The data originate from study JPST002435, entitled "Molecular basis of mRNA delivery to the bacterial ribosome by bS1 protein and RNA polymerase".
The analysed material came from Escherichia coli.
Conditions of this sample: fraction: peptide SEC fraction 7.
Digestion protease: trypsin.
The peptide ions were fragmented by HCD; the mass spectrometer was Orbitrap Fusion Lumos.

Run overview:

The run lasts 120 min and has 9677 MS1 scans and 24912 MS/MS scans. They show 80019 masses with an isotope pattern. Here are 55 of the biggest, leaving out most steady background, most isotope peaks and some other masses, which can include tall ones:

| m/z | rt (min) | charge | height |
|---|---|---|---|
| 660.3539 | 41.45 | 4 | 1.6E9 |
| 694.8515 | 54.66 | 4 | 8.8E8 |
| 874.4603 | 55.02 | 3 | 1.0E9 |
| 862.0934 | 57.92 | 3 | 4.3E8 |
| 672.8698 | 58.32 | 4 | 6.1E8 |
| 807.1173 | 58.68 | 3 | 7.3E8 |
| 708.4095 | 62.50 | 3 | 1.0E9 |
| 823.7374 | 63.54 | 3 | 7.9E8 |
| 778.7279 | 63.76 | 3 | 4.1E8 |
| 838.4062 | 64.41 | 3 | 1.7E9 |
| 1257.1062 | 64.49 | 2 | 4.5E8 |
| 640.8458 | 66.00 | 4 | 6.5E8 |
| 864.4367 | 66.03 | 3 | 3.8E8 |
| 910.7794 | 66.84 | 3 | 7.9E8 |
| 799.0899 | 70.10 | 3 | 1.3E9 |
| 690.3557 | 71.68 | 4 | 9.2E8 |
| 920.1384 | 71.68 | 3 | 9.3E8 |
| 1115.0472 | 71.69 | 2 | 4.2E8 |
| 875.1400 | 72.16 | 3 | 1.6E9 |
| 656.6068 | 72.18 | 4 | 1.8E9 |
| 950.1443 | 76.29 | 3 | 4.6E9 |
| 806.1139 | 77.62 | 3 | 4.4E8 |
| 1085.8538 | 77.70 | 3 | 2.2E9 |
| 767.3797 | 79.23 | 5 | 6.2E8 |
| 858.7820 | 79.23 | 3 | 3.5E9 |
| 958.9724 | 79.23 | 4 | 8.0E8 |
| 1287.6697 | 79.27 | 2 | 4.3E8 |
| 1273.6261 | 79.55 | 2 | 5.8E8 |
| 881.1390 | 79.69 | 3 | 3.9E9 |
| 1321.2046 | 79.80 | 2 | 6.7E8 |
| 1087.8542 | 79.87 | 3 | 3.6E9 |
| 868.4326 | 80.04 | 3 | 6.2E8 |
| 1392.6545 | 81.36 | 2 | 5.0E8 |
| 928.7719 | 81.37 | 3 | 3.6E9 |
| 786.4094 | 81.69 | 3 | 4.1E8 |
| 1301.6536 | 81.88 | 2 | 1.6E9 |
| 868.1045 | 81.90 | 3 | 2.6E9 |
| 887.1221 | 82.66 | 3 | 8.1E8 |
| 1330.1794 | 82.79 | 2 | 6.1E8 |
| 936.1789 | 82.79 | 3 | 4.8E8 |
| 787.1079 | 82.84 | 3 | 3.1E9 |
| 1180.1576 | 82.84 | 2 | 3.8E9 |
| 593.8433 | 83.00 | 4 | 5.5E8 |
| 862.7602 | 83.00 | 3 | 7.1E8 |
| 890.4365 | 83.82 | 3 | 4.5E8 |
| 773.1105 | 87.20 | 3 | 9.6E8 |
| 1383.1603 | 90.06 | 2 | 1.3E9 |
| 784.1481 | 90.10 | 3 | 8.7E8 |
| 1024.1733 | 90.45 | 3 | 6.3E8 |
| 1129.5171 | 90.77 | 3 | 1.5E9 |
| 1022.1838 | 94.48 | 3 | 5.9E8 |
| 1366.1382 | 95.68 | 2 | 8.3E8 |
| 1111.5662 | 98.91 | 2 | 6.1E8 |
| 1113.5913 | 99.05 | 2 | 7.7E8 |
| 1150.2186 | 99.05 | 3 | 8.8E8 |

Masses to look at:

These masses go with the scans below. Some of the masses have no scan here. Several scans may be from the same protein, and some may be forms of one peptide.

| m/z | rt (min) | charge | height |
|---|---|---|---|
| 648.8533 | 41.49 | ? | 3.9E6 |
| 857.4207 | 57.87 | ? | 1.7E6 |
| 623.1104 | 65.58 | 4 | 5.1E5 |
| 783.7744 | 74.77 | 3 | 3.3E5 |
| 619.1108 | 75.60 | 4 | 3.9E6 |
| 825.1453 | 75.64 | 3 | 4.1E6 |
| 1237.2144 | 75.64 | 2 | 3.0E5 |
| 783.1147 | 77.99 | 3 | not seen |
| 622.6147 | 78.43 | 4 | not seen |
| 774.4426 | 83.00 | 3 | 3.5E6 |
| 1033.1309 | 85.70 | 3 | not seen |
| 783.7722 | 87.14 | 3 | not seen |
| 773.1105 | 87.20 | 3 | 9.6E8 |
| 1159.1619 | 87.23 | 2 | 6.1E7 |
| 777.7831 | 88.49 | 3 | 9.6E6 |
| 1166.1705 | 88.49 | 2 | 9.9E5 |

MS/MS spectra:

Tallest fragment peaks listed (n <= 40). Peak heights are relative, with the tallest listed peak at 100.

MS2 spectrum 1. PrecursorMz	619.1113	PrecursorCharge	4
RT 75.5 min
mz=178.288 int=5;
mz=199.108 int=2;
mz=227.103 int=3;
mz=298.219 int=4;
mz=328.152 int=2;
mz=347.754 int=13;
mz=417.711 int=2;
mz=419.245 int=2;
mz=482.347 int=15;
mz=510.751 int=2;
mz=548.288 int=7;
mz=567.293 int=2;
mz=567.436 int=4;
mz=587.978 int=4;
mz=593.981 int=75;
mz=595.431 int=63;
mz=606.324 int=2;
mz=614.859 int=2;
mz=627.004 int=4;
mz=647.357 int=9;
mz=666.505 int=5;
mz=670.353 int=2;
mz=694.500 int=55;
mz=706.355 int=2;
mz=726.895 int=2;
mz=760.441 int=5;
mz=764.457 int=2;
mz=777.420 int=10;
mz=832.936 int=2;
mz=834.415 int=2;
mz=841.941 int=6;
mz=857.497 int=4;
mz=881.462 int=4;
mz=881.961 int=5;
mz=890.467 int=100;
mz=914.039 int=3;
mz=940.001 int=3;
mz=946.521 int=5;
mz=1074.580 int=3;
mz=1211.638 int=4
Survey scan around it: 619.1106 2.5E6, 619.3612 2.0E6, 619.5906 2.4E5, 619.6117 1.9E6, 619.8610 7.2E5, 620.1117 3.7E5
What each peak is: 419.245 [y3 +MLR]; 548.288 [y4 +E]; 647.357 [y5 +V]; 760.441 [y6 +L]; 946.521 [y7 +W]; 1074.580 [y8 +Q]; 1211.638 [y9 +H]; 606.324 [y9 2+]; 670.353 [y10 2+ +Q]; 726.895 [y11 2+ +L]; 777.420 [y12 2+ +T]; 841.941 [y13 2+ +E]; 890.467 [y14 2+ +P]; 593.981 [y14 3+]; 940.001 [y15 2+ +V]; 627.004 [y15 3+]; 482.347 [b4]; 595.431 [b5 +I]; 298.219 [b5 2+]; 694.500 [b6 +V]; 347.754 [b6 2+]; 764.457 [b13 2+]; 857.497 [b14 2+ +W]; 914.039 [b15 2+ +L]; 832.936 [y13-H2O 2+]; 881.462 [y14-H2O 2+]; 881.961 [y14-NH3 2+]; 567.436 [a5]; 666.505 [a6]; 614.859 [prec-NH3 4+]; 199.108 [int. PE-CO]; 227.103 [int. PE]; 328.152 [int. PET]; 706.355 [int. PETLQH]
Assignment: RVLIIVPETLQHQWLVEMLR
Probability correct: 99%
Next best: -

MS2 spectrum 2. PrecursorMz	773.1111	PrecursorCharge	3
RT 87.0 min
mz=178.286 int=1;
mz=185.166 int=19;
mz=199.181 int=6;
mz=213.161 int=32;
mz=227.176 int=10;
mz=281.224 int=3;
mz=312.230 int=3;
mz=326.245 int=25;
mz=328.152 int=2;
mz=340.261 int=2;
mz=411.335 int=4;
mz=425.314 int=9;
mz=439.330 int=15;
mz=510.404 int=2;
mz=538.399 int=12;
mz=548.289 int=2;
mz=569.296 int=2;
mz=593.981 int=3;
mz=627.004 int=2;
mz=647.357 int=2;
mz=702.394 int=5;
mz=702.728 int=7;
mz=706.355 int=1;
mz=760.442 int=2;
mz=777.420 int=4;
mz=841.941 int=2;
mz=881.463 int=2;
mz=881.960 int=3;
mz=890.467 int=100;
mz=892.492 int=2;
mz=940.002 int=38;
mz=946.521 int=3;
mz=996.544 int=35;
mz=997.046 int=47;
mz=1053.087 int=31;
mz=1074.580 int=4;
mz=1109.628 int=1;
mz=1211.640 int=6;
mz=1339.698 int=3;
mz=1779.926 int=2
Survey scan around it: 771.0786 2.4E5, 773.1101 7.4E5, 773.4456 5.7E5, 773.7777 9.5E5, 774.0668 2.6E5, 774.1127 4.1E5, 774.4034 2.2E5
Relative to scan 1, the neutral mass is about 156.10 Da lighter. Recurring here: scan 1's y6, y7, y8, y9, y12 2+, y13 2+, y14 2+ and y15 2+. Shifted by that mass: scan 1's b4 to 326.245 (b3 here), b5 to 439.330 (b4 here), b6 to 538.399 (b5 here).
What each peak is: 548.289 [y4]; 647.357 [y5 +V]; 760.442 [y6 +L]; 946.521 [y7 +W]; 1074.580 [y8 +Q]; 1211.640 [y9 +H]; 1339.698 [y10 +Q]; 777.420 [y12 2+ +TL]; 841.941 [y13 2+ +E]; 1779.926 [y14 +P]; 890.467 [y14 2+]; 940.002 [y15 2+ +V]; 996.544 [y16 2+ +I]; 1053.087 [y17 2+ +I]; 702.394 [y17 3+]; 1109.628 [y18 2+ +L]; 213.161 [b2 +VL]; 326.245 [b3 +I]; 439.330 [b4 +I]; 538.399 [b5 +V]; 881.463 [y14-H2O 2+]; 881.960 [y14-NH3 2+]; 185.166 [a2]; 411.335 [a4]; 510.404 [a5]; 199.181 [int. LI-CO]; 227.176 [int. LI]; 328.152 [int. PET]; 340.261 [int. LII]; 569.296 [int. PETLQ]; 706.355 [int. PETLQH]; 702.728 [y17 3+ isotope]; 997.046 [y16 2+ isotope]
Assignment: VLIIVPETLQHQWLVEMLR
Probability correct: 99%
Next best: -

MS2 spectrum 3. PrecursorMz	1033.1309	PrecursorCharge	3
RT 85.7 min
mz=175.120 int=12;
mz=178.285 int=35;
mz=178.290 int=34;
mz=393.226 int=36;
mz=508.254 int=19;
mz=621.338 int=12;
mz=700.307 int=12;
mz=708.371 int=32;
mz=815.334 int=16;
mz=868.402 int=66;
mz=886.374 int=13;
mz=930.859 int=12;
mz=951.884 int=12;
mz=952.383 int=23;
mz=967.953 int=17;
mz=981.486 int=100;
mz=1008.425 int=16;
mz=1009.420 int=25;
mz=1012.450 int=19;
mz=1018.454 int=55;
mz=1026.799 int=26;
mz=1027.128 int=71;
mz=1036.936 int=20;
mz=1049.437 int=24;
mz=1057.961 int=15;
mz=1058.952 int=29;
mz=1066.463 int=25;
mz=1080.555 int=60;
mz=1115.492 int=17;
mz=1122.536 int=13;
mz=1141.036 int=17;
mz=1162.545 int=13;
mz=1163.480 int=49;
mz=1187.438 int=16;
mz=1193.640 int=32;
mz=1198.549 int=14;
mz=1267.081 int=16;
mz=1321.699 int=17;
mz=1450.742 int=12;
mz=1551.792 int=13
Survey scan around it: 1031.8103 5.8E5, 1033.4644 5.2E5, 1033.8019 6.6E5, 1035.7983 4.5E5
What each peak is: 175.120 [y1 +R]; 393.226 [y3 +FA]; 508.254 [y4 +D]; 621.338 [y5 +L]; 708.371 [y6 +S]; 868.402 [y7 +C[+57.0215]]; 981.486 [y8 +I]; 1080.555 [y9 +V]; 1193.640 [y10 +L]; 1321.699 [y11 +Q]; 1450.742 [y12 +E]; 1551.792 [y13 +T]; 967.953 [y16 2+ +PFD[+23.9581]]; 700.307 [b6]; 815.334 [b7 +D]; 886.374 [b8 +A]; 1049.437 [b9 +Y]; 1163.480 [b10 +N]; 1009.420 [b17 2+]; 1058.952 [b18 2+ +V]; 1115.492 [b19 2+ +I]; 1027.128 [prec-H2O 3+]
Assignment: YAEAQHDAYNPFDTEQLVIC[+57.0215]SLDFAR and an aluminium ion in place of three protons (+23.958 Da), position not fixed by the fragments
Probability correct: 90%
Next best: -

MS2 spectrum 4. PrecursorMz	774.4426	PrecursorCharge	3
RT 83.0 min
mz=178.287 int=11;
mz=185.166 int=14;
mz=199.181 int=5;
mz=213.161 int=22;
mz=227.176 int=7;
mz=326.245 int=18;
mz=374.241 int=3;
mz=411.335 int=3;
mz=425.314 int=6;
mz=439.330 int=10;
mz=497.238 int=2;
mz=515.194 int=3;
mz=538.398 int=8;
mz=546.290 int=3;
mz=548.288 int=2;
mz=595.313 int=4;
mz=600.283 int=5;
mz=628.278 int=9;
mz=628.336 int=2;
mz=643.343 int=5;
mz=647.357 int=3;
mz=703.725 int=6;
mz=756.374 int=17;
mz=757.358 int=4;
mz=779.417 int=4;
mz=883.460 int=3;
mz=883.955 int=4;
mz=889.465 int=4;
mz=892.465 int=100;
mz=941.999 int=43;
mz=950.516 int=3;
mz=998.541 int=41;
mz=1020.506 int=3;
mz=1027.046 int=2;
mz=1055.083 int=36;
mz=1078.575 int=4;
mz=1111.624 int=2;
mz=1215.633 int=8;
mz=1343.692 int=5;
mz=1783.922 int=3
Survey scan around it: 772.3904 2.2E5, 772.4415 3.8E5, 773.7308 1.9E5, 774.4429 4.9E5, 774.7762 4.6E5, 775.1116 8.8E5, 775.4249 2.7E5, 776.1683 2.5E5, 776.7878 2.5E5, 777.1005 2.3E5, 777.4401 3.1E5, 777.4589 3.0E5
Compared with scan 2, the neutral mass is about 3.99 Da heavier. Shared peaks include scan 2's b2, b3, b4, b5, y4 and y5. Moved by the same mass, divided by the ion's charge: that scan's y7 to 950.516, y8 to 1078.575, y9 to 1215.633, y10 to 1343.692, y12 2+ to 779.417.
What each peak is: 548.288 [y4]; 647.357 [y5 +V]; 950.516 [y7 +W[+3.9949]L]; 1078.575 [y8 +Q]; 1215.633 [y9 +H]; 1343.692 [y10 +Q]; 779.417 [y12 2+ +TL]; 1783.922 [y14 +PE]; 892.465 [y14 2+]; 941.999 [y15 2+ +V]; 998.541 [y16 2+ +I]; 1055.083 [y17 2+ +I]; 703.725 [y17 3+]; 1111.624 [y18 2+ +L]; 213.161 [b2 +VL]; 326.245 [b3 +I]; 439.330 [b4 +I]; 538.398 [b5 +V]; 883.460 [y14-H2O 2+]; 883.955 [y14-NH3 2+]; 185.166 [a2]; 411.335 [a4]; 199.181 [int. LI-CO]; 227.176 [int. LI]
Assignment: VLIIVPETLQHQW[+3.9949]LVEMLR
Probability correct: 90%
Next best: -

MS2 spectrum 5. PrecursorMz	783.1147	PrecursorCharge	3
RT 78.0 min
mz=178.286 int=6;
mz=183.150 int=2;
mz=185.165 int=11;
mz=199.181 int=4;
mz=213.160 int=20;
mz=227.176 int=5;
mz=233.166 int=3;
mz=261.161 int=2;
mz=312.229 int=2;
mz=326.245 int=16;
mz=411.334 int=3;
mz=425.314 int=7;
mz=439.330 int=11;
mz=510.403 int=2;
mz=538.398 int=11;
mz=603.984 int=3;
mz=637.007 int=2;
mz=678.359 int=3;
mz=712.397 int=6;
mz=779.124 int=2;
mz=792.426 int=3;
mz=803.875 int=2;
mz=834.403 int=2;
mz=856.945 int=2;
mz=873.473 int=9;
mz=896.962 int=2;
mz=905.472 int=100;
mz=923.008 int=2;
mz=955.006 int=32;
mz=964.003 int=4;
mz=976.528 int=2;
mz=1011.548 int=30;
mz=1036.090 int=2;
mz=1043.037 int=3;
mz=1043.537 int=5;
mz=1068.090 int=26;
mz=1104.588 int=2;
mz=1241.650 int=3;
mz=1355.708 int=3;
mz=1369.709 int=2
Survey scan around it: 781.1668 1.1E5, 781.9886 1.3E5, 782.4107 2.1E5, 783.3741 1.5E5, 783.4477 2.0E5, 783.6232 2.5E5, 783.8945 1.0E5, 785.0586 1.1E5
Relative to scan 2, this peptide measures about 30.01 Da heavier. Shared peaks include scan 2's b2, b3, b4 and b5. Moved by the same mass, divided by the ion's charge: scan 2's y7 to 976.528, y8 to 1104.588, y9 to 1241.650, y10 to 1369.709, y12 2+ to 792.426.
What each peak is: 976.528 [y7]; 1104.588 [y8 +Q]; 1241.650 [y9 +H]; 1369.709 [y10 +Q]; 792.426 [y12 2+ +TL]; 856.945 [y13 2+ +E]; 905.472 [y14 2+ +P]; 955.006 [y15 2+ +V]; 1011.548 [y16 2+ +I]; 1068.090 [y17 2+ +I]; 712.397 [y17 3+]; 213.160 [b2 +VL]; 326.245 [b3 +I]; 439.330 [b4 +I]; 538.398 [b5 +V]; 873.473 [y14-CH4SO 2+]; 896.962 [y14-NH3 2+]; 923.008 [y15-CH4SO 2+]; 1036.090 [y17-CH4SO 2+]; 185.165 [a2]; 411.334 [a4]; 510.403 [a5]; 199.181 [int. LI-CO]; 227.176 [int. LI]
Assignment: VLIIVPETLQHQWLVE[+14.0157]M[+15.9949]LR
Probability correct: 75%
Next best: -

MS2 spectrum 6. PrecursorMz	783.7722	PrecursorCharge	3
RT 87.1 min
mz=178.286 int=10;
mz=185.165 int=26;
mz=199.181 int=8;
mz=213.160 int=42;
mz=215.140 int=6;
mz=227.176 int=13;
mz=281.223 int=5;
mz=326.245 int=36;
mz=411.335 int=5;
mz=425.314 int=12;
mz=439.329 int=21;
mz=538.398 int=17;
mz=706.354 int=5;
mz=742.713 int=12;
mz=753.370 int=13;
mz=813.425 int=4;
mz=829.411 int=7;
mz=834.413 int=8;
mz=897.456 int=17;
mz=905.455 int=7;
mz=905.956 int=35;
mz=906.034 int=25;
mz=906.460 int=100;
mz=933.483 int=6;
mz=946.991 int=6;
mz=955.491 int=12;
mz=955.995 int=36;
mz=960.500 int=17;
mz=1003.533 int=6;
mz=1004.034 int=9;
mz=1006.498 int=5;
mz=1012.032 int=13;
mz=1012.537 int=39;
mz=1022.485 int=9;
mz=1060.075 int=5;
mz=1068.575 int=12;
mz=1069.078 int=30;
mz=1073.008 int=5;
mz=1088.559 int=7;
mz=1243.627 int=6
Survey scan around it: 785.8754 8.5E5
What each peak is: 1243.627 [y9]; 906.460 [y14 2+]; 955.995 [y15 2+ +V]; 1012.537 [y16 2+ +I]; 1069.078 [y17 2+ +I]; 213.160 [b2 +VL]; 326.245 [b3 +I]; 439.329 [b4 +I]; 538.398 [b5 +V]; 960.500 [y7-H2O]; 1088.559 [y8-H2O]; 897.456 [y14-H2O 2+]; 946.991 [y15-H2O 2+]; 1003.533 [y16-H2O 2+]; 1060.075 [y17-H2O 2+]; 185.165 [a2]; 411.335 [a4]; 199.181 [int. LI-CO]; 215.140 [int. TL]; 227.176 [int. LI]; 706.354 [int. PETLQH]; 1004.034 [y16-H2O 2+ isotope]
Assignment: VLIIVPETLQHQW[+31.9898]LVEMLR
Probability correct: 25%
Next best: VLIIVPETLQHQWLVEM[+31.9898]LR (confidence 10%)
Positional isomers that this scan does not fully resolve.

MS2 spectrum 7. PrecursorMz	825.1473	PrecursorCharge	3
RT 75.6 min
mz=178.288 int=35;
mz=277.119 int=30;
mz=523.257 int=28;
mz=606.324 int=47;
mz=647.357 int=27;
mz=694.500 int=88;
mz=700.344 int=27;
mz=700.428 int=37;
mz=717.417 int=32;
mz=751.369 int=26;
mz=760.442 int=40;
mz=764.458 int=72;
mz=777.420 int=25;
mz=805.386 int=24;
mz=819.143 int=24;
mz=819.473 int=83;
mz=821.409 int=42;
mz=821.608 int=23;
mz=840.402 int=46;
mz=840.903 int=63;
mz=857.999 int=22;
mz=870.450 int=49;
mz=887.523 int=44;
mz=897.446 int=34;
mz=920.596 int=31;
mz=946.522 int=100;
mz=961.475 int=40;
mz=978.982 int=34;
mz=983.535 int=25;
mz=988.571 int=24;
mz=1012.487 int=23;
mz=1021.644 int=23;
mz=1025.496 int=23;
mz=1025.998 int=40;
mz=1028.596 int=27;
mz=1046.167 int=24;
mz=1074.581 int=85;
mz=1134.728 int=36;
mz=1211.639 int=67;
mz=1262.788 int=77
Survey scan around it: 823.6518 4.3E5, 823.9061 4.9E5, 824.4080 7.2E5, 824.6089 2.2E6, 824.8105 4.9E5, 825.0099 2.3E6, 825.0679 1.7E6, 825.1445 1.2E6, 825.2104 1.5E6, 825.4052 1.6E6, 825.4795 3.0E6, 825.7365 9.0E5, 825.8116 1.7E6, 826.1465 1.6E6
Same neutral mass as scan 1, in a different charge state and at about the same time. Shared peaks include that scan's b13 2+, y5, y6, y7, y8, y9, y9 2+ and y12 2+.
What each peak is: 647.357 [y5]; 760.442 [y6 +L]; 946.522 [y7 +W]; 1074.581 [y8 +Q]; 1211.639 [y9 +H]; 606.324 [y9 2+]; 777.420 [y12 2+ +TLQ]; 694.500 [b6]; 920.596 [b8 +PE]; 1021.644 [b9 +T]; 1134.728 [b10 +L]; 1262.788 [b11 +Q]; 700.428 [b12 2+ +H]; 764.458 [b13 2+ +Q]; 819.143 [prec-H2O 3+]; 819.473 [prec-NH3 3+]
Assignment: RVLIIVPETLQHQWLVEMLR
Probability correct: 90%
Next best: -

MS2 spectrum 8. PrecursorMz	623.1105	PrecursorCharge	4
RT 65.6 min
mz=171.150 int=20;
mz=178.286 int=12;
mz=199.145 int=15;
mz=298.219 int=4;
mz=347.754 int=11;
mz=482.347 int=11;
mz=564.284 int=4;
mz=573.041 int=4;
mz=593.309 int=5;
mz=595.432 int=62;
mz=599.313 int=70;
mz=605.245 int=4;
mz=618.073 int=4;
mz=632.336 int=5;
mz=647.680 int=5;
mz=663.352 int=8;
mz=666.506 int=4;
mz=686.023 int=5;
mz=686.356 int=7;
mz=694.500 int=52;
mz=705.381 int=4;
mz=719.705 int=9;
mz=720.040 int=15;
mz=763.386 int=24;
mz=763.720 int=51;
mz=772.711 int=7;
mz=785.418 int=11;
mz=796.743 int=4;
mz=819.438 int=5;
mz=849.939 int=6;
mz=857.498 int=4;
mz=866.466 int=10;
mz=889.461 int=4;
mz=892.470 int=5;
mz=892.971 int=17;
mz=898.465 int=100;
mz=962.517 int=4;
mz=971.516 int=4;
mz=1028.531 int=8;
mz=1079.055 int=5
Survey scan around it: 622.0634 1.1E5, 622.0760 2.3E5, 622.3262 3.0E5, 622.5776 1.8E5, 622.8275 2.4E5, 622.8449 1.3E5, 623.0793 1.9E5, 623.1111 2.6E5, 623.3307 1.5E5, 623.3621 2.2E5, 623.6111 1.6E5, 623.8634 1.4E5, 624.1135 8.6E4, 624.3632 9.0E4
Against scan 7, this peptide measures about 15.99 Da heavier. The peaks in common include that scan's b6. Moved by the same mass, divided by the ion's charge: that scan's y5 to 663.352, y7 to 962.517, y12 2+ to 785.418.
What each peak is: 564.284 [y4]; 663.352 [y5 +V]; 962.517 [y7 +WL]; 785.418 [y12 2+]; 849.939 [y13 2+ +E]; 898.465 [y14 2+ +P]; 599.313 [y14 3+]; 632.336 [y15 3+ +V]; 482.347 [b4]; 595.432 [b5 +I]; 298.219 [b5 2+]; 694.500 [b6 +V]; 347.754 [b6 2+]; 857.498 [b14 2+]; 866.466 [y14-CH4SO 2+]; 889.461 [y14-H2O 2+]; 666.506 [a6]
Assignment: RVLIIVPETLQHQWLVEM[+15.9949]LR
Probability correct: 90%
Next best: -

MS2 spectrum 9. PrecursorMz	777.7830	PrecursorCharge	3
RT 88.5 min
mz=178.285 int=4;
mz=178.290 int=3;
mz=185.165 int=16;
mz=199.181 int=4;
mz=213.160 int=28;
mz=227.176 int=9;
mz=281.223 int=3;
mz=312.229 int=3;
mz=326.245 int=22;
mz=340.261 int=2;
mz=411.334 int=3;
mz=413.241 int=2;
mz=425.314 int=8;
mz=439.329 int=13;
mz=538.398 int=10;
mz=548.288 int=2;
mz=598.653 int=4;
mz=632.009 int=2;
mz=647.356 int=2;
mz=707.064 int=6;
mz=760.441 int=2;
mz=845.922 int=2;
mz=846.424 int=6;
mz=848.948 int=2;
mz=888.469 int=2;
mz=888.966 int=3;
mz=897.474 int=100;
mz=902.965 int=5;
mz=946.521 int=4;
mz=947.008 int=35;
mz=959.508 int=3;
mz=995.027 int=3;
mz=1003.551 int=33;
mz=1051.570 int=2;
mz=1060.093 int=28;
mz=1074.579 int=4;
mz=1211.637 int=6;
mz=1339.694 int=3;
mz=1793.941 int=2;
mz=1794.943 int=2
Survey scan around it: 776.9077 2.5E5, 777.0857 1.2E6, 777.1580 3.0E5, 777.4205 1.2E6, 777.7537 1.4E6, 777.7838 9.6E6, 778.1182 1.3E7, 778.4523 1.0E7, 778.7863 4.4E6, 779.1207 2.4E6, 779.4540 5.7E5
Against scan 2, this peptide measures about 14.02 Da heavier. The peaks in common include that scan's b5, y4, y5, y6, y7, y8, y9 and y10. Shifted by that mass, divided by the ion's charge: scan 2's y13 2+ to 848.948, y14 to 1793.941, y14 2+ to 897.474, y15 2+ to 947.008, y16 2+ to 1003.551.
What each peak is: 548.288 [y4]; 647.356 [y5 +V]; 760.441 [y6 +L]; 946.521 [y7 +W]; 1074.579 [y8 +Q]; 1211.637 [y9 +H]; 1339.694 [y10 +Q]; 848.948 [y13 2+ +E[+14.0157]TL]; 1793.941 [y14 +P]; 897.474 [y14 2+]; 947.008 [y15 2+ +V]; 1003.551 [y16 2+ +I]; 1060.093 [y17 2+ +I]; 707.064 [y17 3+]; 213.160 [b2 +VL]; 326.245 [b3 +I]; 439.329 [b4 +I]; 538.398 [b5 +V]; 888.469 [y14-H2O 2+]; 888.966 [y14-NH3 2+]; 185.165 [a2]; 411.334 [a4]; 199.181 [int. LI-CO]; 227.176 [int. LI]; 340.261 [int. LII]; 1794.943 [y14 isotope]
Assignment: VLIIVPE[+14.0157]TLQHQWLVEMLR
Probability correct: 85%
Next best: -

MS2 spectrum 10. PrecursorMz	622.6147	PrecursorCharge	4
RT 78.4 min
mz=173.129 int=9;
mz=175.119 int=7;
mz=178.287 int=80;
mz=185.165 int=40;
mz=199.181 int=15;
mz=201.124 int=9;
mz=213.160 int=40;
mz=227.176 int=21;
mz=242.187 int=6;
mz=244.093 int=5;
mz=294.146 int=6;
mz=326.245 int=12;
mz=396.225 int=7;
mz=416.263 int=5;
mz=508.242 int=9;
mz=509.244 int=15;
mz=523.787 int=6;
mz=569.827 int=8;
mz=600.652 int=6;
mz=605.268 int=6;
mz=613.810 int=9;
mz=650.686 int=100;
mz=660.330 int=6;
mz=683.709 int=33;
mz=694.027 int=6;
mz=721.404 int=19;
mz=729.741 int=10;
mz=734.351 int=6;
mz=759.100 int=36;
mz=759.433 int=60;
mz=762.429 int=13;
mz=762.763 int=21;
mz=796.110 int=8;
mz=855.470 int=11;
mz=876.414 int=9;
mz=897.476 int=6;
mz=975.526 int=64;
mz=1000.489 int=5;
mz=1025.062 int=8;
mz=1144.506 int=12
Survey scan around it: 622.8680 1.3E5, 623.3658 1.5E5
What each peak is: 175.119 [y1 +R]; 855.470 [y13 2+]; 975.526 [y15 2+ +PE[+14.0157]]; 650.686 [y15 3+]; 1025.062 [y16 2+ +V]; 683.709 [y16 3+]; 721.404 [y17 3+ +I]; 759.100 [y18 3+ +I]; 213.160 [b2 +VL]; 326.245 [b3 +I]; 185.165 [a2]; 199.181 [int. LI-CO]; 227.176 [int. LI]; 759.433 [y18 3+ isotope]
Assignment: VLIIVPE[+14.0157]TLQHQWLVEMLRR
Probability correct: 35%
Next best: -

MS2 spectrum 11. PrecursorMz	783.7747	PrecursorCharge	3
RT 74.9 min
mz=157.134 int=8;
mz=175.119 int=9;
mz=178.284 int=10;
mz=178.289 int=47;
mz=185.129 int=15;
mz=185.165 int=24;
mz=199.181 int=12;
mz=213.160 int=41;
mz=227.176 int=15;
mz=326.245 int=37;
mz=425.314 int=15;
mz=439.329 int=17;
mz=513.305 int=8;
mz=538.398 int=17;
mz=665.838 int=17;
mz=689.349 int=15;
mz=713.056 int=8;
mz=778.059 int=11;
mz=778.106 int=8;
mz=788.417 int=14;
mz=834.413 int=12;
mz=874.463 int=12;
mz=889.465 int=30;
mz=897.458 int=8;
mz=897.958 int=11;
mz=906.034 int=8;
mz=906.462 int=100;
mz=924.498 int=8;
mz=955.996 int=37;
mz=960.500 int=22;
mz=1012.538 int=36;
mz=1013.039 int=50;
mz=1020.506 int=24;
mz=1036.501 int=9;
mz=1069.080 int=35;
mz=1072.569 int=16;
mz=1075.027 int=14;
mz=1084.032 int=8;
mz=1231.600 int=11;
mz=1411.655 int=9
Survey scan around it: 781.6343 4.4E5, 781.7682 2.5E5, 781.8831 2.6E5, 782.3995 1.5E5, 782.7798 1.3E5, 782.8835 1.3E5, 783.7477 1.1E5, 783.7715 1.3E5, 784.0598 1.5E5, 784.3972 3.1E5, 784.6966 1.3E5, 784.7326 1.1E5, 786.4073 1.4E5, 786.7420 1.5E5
What each peak is: 175.119 [y1 +R]; 906.462 [y14 2+]; 955.996 [y15 2+ +V]; 1012.538 [y16 2+ +I]; 1069.080 [y17 2+ +I]; 713.056 [y17 3+]; 213.160 [b2 +VL]; 326.245 [b3 +I]; 439.329 [b4 +I]; 538.398 [b5 +V]; 960.500 [y7-H2O]; 874.463 [y14-CH4SO 2+]; 897.458 [y14-H2O 2+]; 185.165 [a2]; 199.181 [int. LI-CO]; 227.176 [int. LI]; 897.958 [y14-H2O 2+ isotope]; 1013.039 [y16 2+ isotope]
Assignment: VLIIVPETLQHQW[+15.9949]LVEM[+15.9949]LR
Probability correct: 20%
Next best: VLIIVPETLQH[+15.9949]QWLVEM[+15.9949]LR (confidence 10%); VLIIVP[+15.9949]ETLQHQWLVEM[+15.9949]LR (confidence 5%)
Positional isomers that this scan does not fully resolve.

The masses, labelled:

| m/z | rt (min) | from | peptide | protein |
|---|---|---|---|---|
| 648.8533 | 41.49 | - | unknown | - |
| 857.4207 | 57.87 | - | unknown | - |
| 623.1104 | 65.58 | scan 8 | RVLIIVPETLQHQWLVEM[+15.9949]LR | rapA |
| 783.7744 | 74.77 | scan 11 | VLIIVPETLQHQW[+15.9949]LVEM[+15.9949]LR (only a guess) | rapA, if the peptide is right |
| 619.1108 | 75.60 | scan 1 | RVLIIVPETLQHQWLVEMLR | rapA |
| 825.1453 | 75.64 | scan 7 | RVLIIVPETLQHQWLVEMLR | rapA |
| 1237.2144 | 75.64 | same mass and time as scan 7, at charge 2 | RVLIIVPETLQHQWLVEMLR | rapA |
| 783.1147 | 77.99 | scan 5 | VLIIVPETLQHQWLVE[+14.0157]M[+15.9949]LR (uncertain) | rapA, if the peptide is right |
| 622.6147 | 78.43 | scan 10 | VLIIVPE[+14.0157]TLQHQWLVEMLRR (only a guess) | rapA, if the peptide is right |
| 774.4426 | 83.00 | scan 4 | VLIIVPETLQHQW[+3.9949]LVEMLR | rapA |
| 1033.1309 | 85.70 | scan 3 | YAEAQHDAYNPFDTEQLVIC[+57.0215]SLDFAR + an aluminium ion in place of three protons (+23.958 Da) (site open) | rapA |
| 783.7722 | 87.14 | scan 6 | VLIIVPETLQHQW[+31.9898]LVEMLR (only a guess) | rapA, if the peptide is right |
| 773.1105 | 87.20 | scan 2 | VLIIVPETLQHQWLVEMLR | rapA |
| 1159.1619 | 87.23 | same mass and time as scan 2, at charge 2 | VLIIVPETLQHQWLVEMLR | rapA |
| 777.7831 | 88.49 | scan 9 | VLIIVPE[+14.0157]TLQHQWLVEMLR | rapA |
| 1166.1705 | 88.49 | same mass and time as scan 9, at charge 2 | VLIIVPE[+14.0157]TLQHQWLVEMLR | rapA |

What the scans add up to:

- Scans 1, 2, 3, 4, 7, 8 and 9: 3 peptides of RNA polymerase-associated protein RapA (rapA, P60241). These scans cover residues 202-221 and 235-260 of its 968 residues. Scans 5, 6, 10 and 11 may belong here too.